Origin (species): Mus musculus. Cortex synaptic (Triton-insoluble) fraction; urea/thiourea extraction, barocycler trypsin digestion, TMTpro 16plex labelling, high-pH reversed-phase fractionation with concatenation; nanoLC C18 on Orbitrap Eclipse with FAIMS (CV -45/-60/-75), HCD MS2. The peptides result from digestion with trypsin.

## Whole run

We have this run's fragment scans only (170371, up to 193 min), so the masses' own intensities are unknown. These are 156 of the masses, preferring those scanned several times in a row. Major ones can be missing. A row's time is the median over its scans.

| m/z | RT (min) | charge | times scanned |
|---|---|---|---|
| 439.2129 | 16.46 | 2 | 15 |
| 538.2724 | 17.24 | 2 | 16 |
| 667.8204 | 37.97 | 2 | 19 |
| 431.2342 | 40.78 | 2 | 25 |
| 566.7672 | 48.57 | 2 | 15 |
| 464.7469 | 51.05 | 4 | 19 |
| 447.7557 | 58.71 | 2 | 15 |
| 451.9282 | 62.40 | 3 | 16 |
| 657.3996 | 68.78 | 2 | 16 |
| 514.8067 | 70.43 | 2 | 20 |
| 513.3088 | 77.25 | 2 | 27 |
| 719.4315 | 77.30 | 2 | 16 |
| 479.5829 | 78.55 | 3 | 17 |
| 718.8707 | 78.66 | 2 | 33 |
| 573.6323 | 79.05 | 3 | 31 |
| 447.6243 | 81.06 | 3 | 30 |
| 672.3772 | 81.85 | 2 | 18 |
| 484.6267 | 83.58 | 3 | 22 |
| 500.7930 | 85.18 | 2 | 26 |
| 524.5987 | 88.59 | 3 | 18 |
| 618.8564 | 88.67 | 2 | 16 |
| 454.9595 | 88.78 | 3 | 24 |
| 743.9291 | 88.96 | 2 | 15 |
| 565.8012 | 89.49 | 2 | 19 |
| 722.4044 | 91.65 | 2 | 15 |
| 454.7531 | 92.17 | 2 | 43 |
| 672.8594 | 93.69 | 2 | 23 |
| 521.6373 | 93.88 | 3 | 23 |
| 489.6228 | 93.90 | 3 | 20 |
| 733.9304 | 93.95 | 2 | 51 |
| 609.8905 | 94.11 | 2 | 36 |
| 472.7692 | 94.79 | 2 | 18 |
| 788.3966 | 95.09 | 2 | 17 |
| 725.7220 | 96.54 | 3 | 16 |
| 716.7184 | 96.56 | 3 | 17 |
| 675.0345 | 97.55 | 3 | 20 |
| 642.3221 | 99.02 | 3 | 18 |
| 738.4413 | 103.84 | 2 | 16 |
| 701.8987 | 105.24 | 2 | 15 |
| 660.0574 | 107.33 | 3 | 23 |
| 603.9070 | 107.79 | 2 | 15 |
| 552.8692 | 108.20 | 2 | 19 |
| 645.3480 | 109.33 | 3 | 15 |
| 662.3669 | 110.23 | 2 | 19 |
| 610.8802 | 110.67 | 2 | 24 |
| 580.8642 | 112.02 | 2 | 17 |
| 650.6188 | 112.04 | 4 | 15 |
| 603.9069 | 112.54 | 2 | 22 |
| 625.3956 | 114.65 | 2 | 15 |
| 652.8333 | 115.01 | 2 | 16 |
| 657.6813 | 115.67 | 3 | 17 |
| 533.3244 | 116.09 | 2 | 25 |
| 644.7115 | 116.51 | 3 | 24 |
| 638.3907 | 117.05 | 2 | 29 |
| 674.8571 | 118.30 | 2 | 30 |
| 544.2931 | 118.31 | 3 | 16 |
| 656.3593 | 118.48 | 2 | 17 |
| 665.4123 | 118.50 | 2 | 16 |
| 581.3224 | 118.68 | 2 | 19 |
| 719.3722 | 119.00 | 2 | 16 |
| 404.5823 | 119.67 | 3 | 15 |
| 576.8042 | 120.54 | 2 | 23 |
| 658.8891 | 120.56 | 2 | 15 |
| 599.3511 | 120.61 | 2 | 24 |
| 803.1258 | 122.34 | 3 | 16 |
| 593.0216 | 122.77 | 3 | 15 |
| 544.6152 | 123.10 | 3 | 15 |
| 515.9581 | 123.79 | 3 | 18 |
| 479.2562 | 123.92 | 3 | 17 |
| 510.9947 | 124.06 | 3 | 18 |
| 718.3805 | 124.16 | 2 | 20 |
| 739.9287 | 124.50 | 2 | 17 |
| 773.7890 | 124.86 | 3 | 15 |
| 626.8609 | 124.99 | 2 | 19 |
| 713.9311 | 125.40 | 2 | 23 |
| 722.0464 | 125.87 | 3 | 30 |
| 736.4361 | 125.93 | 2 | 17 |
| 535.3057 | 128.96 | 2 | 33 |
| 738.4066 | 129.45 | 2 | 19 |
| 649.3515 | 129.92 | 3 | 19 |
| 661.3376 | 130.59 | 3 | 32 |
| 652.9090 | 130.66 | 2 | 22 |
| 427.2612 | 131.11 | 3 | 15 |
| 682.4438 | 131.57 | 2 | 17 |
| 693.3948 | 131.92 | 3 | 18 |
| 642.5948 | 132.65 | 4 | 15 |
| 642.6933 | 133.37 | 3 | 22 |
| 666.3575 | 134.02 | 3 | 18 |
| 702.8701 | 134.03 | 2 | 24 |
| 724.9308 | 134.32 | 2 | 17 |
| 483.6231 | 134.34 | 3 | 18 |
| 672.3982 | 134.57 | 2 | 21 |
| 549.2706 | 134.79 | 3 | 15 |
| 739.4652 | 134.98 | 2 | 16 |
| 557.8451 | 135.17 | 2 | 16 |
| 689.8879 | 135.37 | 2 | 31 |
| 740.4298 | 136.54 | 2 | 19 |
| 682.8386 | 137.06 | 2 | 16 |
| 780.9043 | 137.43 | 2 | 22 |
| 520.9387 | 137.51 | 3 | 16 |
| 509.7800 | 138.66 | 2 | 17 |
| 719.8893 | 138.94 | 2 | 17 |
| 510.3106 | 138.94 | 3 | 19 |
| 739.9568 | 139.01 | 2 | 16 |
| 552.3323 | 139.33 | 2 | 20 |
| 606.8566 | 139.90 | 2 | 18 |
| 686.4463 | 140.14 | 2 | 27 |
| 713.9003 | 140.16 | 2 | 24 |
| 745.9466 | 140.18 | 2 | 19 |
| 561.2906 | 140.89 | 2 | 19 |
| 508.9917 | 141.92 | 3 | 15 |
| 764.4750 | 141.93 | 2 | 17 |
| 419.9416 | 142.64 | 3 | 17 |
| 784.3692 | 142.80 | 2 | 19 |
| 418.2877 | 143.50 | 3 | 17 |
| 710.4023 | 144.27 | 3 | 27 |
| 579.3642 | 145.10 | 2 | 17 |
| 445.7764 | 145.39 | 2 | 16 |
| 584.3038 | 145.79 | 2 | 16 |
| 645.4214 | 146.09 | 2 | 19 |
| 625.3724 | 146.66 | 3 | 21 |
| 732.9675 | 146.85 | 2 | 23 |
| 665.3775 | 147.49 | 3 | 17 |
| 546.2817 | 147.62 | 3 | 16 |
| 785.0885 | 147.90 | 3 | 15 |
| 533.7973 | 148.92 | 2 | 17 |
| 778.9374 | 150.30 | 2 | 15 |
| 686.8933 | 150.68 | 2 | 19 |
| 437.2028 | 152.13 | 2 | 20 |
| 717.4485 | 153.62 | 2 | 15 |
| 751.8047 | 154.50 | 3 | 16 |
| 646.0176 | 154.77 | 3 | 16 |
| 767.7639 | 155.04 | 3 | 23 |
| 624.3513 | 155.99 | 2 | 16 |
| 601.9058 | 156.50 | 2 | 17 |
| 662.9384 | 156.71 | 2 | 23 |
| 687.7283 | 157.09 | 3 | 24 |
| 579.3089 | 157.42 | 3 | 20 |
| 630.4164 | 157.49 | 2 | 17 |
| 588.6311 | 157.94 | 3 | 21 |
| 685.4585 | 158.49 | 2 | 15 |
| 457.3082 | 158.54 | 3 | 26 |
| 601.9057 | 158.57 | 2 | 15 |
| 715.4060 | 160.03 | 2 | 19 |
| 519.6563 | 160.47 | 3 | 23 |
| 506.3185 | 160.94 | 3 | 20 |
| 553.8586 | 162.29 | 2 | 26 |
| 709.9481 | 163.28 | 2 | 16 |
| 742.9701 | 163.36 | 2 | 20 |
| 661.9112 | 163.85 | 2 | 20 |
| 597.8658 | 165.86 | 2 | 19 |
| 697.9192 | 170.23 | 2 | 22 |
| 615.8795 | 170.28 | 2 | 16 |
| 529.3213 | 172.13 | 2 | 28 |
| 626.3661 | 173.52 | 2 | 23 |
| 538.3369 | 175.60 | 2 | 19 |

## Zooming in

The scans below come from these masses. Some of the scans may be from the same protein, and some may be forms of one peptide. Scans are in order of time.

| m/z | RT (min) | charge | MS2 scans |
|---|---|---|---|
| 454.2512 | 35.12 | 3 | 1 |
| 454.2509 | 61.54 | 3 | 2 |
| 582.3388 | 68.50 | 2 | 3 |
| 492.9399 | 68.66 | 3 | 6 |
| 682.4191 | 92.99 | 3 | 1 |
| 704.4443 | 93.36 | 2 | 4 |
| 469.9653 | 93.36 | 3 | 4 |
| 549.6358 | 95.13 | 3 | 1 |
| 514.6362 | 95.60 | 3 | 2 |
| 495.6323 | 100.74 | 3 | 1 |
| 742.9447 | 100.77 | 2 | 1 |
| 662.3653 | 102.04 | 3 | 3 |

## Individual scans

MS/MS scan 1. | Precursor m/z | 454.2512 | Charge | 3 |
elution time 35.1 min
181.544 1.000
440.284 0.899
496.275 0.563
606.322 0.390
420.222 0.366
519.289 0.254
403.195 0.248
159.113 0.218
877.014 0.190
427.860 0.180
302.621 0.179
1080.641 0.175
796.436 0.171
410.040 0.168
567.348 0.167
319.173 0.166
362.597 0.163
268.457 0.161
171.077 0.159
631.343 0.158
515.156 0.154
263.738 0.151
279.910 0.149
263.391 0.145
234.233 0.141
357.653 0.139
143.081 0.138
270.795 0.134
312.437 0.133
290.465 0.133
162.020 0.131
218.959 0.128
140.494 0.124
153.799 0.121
Likeliest peptide: [TMTpro]-VYSTSVTGSR 0.99
Interpreted peaks: {"319.173": "y3", "403.195": "y4-17", "420.222": "y4", "519.289": "y5", "567.348": "b2", "606.322": "y6"}

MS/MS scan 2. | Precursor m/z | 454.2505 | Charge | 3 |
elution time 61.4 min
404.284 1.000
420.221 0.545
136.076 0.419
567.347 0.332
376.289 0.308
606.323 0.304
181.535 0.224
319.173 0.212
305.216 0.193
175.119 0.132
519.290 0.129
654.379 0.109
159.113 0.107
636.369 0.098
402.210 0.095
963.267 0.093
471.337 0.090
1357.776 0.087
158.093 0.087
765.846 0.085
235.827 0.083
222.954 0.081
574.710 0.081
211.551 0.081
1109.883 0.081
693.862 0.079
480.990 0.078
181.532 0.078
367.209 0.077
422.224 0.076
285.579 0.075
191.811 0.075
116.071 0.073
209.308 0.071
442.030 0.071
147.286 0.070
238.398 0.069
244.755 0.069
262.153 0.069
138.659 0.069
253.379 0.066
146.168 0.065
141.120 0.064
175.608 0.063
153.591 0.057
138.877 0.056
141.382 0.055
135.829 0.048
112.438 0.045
The same precursor as scan 1, but 26 min later. Shared peaks include that scan's b2, y3, y4, y5 and y6.
Likeliest peptide: [TMTpro]-VYSTSVTGSR 0.99
Interpreted peaks: {"136.076": "immonium Y", "158.093": "y1-17", "175.119": "y1", "262.153": "y2", "305.216": "tag ion", "319.173": "y3", "376.289": "a1", "402.210": "y4-18", "404.284": "b1", "420.221": "y4", "519.290": "y5", "567.347": "b2", "606.323": "y6", "636.369": "b3-18", "654.379": "b3"}

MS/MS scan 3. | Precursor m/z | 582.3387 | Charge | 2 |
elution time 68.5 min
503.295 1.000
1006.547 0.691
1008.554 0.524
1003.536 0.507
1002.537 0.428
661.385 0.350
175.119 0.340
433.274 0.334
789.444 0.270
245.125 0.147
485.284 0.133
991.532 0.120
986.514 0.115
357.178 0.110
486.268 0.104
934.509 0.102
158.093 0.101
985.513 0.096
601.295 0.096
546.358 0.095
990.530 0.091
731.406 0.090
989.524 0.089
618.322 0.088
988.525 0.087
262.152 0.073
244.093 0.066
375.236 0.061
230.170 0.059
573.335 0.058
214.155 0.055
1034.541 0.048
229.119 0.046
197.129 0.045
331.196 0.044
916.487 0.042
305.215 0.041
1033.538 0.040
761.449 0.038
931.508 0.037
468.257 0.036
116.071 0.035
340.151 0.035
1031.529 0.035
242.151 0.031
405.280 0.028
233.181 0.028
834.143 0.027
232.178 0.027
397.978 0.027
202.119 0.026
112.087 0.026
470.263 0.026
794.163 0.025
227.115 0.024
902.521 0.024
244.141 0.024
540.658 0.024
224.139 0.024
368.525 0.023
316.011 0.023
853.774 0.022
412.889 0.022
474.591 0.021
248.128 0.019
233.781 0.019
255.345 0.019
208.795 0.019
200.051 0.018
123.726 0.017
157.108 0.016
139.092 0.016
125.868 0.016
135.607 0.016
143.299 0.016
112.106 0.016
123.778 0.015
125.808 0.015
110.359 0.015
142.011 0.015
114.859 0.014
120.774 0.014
Likeliest peptide: [TMTpro]-QLDQLSR 0.99
Interpreted peaks: {"112.087": "immonium R-17", "157.108": "y1-18", "158.093": "y1-17", "175.119": "y1", "214.155": "internal-QL-28", "229.119": "internal-LD", "242.151": "internal-QL", "244.093": "internal-DQ", "244.141": "y2-18", "245.125": "y2-17", "262.152": "y2", "305.215": "tag ion", "357.178": "internal-LDQ", "375.236": "y3", "405.280": "a1", "433.274": "b1", "470.263": "internal-LDQL", "485.284": "y4-18", "486.268": "y4-17", "503.295": "y4", "546.358": "b2", "573.335": "parent-18^2", "601.295": "y5-17", "618.322": "y5", "661.385": "b3", "731.406": "y6", "761.449": "a4", "789.444": "b4", "902.521": "b5"}

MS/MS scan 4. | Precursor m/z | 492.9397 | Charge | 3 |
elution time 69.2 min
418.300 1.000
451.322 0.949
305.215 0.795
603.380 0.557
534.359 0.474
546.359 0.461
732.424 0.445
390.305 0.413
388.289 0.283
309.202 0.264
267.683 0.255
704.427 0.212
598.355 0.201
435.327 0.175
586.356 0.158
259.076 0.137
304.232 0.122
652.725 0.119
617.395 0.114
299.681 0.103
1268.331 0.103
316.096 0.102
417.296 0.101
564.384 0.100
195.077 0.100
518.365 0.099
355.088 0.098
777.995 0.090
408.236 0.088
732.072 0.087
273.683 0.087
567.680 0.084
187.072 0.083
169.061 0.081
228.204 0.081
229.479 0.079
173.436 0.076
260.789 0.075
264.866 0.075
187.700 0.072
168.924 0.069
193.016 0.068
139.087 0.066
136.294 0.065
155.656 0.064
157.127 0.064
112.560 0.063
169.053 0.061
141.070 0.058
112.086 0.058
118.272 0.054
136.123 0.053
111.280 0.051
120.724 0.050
Likeliest peptide: [TMTpro]-LQGEM[Oxidation]M[Oxidation]K[TMTpro] 0.99
Interpreted peaks: {"169.061": "internal-GE-18", "187.072": "internal-GE", "267.683": "y2-64^2", "299.681": "y2^2", "305.215": "tag ion", "390.305": "a1", "418.300": "b1", "451.322": "y1", "518.365": "a2", "534.359": "y2-64", "546.359": "b2", "586.356": "b3-17", "598.355": "y2", "603.380": "b3", "704.427": "a4", "732.424": "b4"}

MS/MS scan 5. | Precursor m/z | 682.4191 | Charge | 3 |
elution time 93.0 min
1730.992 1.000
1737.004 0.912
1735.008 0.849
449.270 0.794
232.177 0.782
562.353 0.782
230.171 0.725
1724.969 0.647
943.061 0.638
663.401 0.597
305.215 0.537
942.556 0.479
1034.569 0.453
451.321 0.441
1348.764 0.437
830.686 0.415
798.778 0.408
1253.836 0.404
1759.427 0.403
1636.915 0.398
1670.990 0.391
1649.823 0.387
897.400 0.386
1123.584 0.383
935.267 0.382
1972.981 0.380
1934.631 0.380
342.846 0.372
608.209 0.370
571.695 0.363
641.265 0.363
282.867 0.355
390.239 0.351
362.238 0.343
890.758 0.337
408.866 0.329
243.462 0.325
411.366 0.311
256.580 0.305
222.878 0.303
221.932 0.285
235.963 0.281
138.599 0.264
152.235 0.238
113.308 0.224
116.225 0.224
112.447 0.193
Likeliest peptide: [TMTpro]-GSLTLEEK[TMTpro]QK[TMTpro] 0.85 / anything else 0.15
Interpreted peaks: {"305.215": "tag ion", "362.238": "b1", "449.270": "b2", "451.321": "y1", "562.353": "b3", "663.401": "b4", "1034.569": "b7"}

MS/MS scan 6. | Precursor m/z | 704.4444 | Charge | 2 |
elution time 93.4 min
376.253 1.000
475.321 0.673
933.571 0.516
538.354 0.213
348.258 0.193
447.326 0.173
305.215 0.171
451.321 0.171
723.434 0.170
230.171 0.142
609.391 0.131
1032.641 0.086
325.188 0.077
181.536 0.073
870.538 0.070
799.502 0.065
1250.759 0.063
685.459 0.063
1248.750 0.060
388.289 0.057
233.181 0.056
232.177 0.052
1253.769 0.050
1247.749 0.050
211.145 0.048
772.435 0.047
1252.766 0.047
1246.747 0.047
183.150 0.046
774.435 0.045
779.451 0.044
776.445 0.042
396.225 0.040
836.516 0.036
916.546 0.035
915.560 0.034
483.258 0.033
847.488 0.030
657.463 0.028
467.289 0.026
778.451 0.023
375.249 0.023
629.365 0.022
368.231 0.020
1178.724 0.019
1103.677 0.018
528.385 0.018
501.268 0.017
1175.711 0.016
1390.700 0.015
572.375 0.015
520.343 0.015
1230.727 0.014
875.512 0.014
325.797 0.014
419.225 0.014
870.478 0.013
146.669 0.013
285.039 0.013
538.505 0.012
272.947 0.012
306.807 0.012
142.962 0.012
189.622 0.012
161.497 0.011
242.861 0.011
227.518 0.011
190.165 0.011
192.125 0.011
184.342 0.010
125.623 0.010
Likeliest peptide: [TMTpro]-AVPLNASK[TMTpro] 0.99
Interpreted peaks: {"183.150": "internal-PL-28", "211.145": "internal-PL", "305.215": "tag ion", "325.188": "internal-PLN", "348.258": "a1", "376.253": "b1", "396.225": "internal-PLNA", "447.326": "a2", "451.321": "y1", "467.289": "y6^2", "475.321": "b2", "483.258": "internal-PLNAS", "520.343": "y2-18", "538.354": "y2", "572.375": "b3", "609.391": "y3", "657.463": "a4", "685.459": "b4", "723.434": "y4", "799.502": "b5", "836.516": "y5", "870.538": "b6", "915.560": "y6-18", "916.546": "y6-17", "933.571": "y6", "1032.641": "y7"}

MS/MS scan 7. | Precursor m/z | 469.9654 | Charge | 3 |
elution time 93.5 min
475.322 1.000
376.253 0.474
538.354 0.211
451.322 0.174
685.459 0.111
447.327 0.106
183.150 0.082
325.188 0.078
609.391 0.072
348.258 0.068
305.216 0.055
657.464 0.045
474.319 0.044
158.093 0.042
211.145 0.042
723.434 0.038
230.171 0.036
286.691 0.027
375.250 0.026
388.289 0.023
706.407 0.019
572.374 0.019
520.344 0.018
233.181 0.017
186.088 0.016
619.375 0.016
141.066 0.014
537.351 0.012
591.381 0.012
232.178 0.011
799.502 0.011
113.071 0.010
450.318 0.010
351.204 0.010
Same neutral mass as scan 6, in a different charge state and at about the same time. Shared peaks include scan 6's b2, b3, b4, b5, y1, y2, y3 and y4.
Likeliest peptide: [TMTpro]-AVPLNASK[TMTpro] 0.99
Interpreted peaks: {"158.093": "internal-NA-28", "183.150": "internal-PL-28", "186.088": "internal-NA", "211.145": "internal-PL", "305.216": "tag ion", "325.188": "internal-PLN", "348.258": "a1", "376.253": "b1", "447.327": "a2", "451.322": "y1", "475.322": "b2", "520.344": "y2-18", "538.354": "y2", "572.374": "b3", "591.381": "y3-18", "609.391": "y3", "657.464": "a4", "685.459": "b4", "706.407": "y4-17", "723.434": "y4", "799.502": "b5"}

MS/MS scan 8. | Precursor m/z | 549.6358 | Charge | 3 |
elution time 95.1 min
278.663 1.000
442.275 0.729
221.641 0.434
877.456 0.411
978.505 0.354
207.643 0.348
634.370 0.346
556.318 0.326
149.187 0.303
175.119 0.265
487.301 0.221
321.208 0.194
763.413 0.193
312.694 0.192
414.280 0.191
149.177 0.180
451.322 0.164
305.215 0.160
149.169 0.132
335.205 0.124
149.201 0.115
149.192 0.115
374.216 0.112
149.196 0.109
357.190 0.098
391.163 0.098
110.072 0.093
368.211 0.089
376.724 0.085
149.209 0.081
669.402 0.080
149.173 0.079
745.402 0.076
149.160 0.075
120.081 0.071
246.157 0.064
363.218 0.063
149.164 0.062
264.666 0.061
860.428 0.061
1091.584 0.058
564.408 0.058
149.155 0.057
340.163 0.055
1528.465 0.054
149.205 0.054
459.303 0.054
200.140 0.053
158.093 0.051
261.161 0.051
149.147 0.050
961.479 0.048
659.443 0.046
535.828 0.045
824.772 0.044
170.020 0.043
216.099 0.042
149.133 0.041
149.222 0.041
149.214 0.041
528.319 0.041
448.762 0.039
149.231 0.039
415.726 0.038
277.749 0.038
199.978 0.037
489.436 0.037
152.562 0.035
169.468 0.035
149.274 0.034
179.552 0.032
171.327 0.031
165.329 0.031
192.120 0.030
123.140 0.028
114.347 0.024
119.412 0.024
Likeliest peptide: [TMTpro]-HNLTNEFLQAR 0.99
Interpreted peaks: {"110.072": "immonium H", "120.081": "immonium F", "158.093": "y1-17", "175.119": "y1", "216.099": "internal-TN", "221.641": "b1^2", "246.157": "y2", "261.161": "internal-FL", "278.663": "b2^2", "305.215": "tag ion", "335.205": "b3^2", "357.190": "y3-17", "374.216": "y3", "376.724": "b4-18^2", "391.163": "internal-NEF", "414.280": "a1", "442.275": "b1", "487.301": "y4", "528.319": "a2", "556.318": "b2", "634.370": "y5", "669.402": "b3", "745.402": "y6-18", "763.413": "y6", "860.428": "y7-17", "877.456": "y7", "961.479": "y8-17", "978.505": "y8", "1091.584": "y9"}

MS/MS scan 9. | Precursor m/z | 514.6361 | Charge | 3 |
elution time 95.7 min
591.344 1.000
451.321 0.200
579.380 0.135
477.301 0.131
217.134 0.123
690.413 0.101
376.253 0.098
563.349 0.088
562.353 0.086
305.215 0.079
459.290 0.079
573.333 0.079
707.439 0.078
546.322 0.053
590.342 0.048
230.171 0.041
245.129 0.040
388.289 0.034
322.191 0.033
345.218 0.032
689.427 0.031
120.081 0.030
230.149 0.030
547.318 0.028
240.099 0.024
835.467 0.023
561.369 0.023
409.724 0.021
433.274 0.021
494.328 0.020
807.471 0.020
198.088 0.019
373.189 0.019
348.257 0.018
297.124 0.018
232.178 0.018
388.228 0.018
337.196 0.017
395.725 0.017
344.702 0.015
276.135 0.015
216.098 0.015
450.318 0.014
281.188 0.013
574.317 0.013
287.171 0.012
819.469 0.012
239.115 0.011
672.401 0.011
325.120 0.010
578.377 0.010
Likeliest peptide: [TMTpro]-ATNPFQQK[TMTpro] 0.99
Interpreted peaks: {"120.081": "immonium F", "198.088": "internal-TN-18", "216.098": "internal-TN", "217.134": "internal-PF-28", "245.129": "internal-PF", "276.135": "internal-FQ", "305.215": "tag ion", "348.257": "a1", "373.189": "internal-PFQ", "376.253": "b1", "451.321": "y1", "459.290": "b2-18", "477.301": "b2", "561.369": "y2-18", "562.353": "y2-17", "563.349": "a3", "573.333": "b3-18", "574.317": "b3-17", "579.380": "y2", "591.344": "b3", "689.427": "y3-18", "690.413": "y3-17", "707.439": "y3", "807.471": "a5", "835.467": "b5"}

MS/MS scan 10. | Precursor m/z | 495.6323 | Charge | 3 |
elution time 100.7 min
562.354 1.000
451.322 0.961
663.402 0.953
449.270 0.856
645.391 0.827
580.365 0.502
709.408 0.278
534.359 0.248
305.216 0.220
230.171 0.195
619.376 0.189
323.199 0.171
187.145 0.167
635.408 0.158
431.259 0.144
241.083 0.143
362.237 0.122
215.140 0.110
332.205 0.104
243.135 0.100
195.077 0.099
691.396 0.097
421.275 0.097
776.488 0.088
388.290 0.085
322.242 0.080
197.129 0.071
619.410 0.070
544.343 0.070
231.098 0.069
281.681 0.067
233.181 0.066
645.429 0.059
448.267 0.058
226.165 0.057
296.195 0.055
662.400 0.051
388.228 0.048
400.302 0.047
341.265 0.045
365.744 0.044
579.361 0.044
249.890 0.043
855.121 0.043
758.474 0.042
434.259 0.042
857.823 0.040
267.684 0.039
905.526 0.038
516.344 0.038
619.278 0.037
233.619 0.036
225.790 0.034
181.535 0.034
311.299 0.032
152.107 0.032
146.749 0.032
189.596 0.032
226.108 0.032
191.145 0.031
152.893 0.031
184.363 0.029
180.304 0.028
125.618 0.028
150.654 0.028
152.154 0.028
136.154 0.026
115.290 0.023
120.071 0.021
Against scan 5, this peptide measures about 560.36 Da lighter. Recurring here: scan 5's b1, b2, b3, b4 and y1.
Likeliest peptide: [TMTpro]-GSLTLEEK[TMTpro] 0.99
Interpreted peaks: {"187.145": "internal-LT-28", "197.129": "internal-LT-18", "215.140": "internal-LT", "226.165": "y1^2", "243.135": "internal-LE", "281.681": "y2-18^2", "305.216": "tag ion", "362.237": "b1", "421.275": "a2", "431.259": "b2-18", "449.270": "b2", "451.322": "y1", "534.359": "a3", "544.343": "b3-18", "562.354": "b3", "580.365": "y2", "635.408": "a4", "645.391": "b4-18", "663.402": "b4", "691.396": "y3-18", "709.408": "y3", "758.474": "b5-18", "776.488": "b5", "905.526": "b6"}

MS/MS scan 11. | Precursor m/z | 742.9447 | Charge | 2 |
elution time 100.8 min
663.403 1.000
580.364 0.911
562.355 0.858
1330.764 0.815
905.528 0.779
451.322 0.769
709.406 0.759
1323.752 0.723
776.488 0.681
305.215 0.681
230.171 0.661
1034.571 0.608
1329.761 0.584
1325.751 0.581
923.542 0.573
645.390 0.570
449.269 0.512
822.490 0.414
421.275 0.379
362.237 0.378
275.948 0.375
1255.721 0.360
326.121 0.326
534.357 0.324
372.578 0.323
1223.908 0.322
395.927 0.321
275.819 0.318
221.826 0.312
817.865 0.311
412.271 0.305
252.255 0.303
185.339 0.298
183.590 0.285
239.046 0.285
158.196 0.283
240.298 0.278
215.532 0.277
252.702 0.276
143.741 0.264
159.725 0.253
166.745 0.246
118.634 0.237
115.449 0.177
Same neutral mass as scan 10, at another charge and at about the same time. Shared peaks include that scan's b2, b3, b4, b5, b6, y1, y2 and y3.
Likeliest peptide: [TMTpro]-GSLTLEEK[TMTpro] 0.99
Interpreted peaks: {"305.215": "tag ion", "362.237": "b1", "421.275": "a2", "449.269": "b2", "451.322": "y1", "534.357": "a3", "562.355": "b3", "580.364": "y2", "645.390": "b4-18", "663.403": "b4", "709.406": "y3", "776.488": "b5", "822.490": "y4", "905.528": "b6", "923.542": "y5", "1034.571": "b7"}

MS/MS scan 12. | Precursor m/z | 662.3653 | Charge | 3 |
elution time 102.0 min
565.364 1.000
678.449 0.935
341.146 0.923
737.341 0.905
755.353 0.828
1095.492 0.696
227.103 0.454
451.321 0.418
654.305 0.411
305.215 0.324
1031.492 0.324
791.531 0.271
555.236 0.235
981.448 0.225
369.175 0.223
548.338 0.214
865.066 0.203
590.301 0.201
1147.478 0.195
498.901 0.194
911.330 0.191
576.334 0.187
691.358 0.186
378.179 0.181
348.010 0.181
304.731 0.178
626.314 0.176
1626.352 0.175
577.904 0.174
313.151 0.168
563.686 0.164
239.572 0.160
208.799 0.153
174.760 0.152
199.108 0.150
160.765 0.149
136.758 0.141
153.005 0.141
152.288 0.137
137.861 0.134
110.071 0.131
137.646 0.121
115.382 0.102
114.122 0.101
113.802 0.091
Likeliest peptide: M[Oxidation]VHGNVTPENVILNK[TMTpro] 0.98
Interpreted peaks: {"110.071": "immonium H", "199.108": "internal-TP", "227.103": "internal-PE", "305.215": "tag ion", "341.146": "internal-PEN", "369.175": "b7-18^2", "378.179": "b7^2", "451.321": "y1", "548.338": "y2-17", "555.236": "b5", "565.364": "y2", "626.314": "a6", "654.305": "b6", "678.449": "y3", "691.358": "b7-64", "737.341": "b7-18", "755.353": "b7", "791.531": "y4", "981.448": "b9", "1031.492": "b10-64", "1095.492": "b10"}

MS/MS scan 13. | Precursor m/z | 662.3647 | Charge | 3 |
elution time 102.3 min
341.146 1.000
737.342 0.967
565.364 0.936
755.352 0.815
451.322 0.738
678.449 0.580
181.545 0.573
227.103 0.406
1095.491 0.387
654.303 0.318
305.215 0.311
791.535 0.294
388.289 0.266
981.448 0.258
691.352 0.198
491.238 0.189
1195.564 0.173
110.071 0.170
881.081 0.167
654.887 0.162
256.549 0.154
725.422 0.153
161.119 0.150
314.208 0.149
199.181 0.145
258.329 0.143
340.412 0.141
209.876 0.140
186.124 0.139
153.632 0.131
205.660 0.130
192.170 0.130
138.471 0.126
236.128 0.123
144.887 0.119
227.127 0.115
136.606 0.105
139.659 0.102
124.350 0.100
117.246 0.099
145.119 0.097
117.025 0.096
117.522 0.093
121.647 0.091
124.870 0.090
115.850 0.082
Same precursor as scan 12 and at about the same time. The peaks in common include that scan's b6, b7, b9, b10, y1, y2, y3 and y4.
Likeliest peptide: M[Oxidation]VHGNVTPENVILNK[TMTpro] 0.98
Interpreted peaks: {"110.071": "immonium H", "227.103": "internal-PE", "305.215": "tag ion", "341.146": "internal-PEN", "451.322": "y1", "491.238": "b5-64", "565.364": "y2", "654.303": "b6", "678.449": "y3", "691.352": "b7-64", "737.342": "b7-18", "755.352": "b7", "791.535": "y4", "981.448": "b9", "1095.491": "b10"}

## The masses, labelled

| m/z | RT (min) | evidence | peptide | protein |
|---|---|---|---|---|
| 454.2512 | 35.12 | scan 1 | [TMTpro]-VYSTSVTGSR | Sh3bgrl3 |
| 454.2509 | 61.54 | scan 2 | [TMTpro]-VYSTSVTGSR | Sh3bgrl3 |
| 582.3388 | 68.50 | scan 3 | [TMTpro]-QLDQLSR | Scyl2 |
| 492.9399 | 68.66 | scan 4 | [TMTpro]-LQGEM[Oxidation]M[Oxidation]K[TMTpro] | Vapa |
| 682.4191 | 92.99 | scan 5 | [TMTpro]-GSLTLEEK[TMTpro]QK[TMTpro] | Scyl2 |
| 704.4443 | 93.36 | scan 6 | [TMTpro]-AVPLNASK[TMTpro] | Vapa |
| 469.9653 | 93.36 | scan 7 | [TMTpro]-AVPLNASK[TMTpro] | Vapa |
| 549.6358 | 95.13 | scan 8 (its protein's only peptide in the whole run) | [TMTpro]-HNLTNEFLQAR | Clcn6 (rests on one peptide) |
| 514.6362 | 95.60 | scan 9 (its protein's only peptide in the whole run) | [TMTpro]-ATNPFQQK[TMTpro] | Ttyh3 (rests on one peptide) |
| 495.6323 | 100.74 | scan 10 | [TMTpro]-GSLTLEEK[TMTpro] | Scyl2 |
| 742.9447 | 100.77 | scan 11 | [TMTpro]-GSLTLEEK[TMTpro] | Scyl2 |
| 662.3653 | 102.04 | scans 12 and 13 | M[Oxidation]VHGNVTPENVILNK[TMTpro] | Scyl2 |

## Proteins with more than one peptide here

- Scans 3, 5, 10, 11, 12 and 13: 4 peptides of SCY1-like protein 2 (Scyl2, Q8CFE4). These scans cover residues 174-188, 281-287 and 676-685 of its 930 residues.
- Scans 4, 6 and 7: 2 peptides of Vesicle-associated membrane protein-associated protein A (Vapa, Q9WV55). These scans cover residues 147-154 and 182-188 of its 249 residues.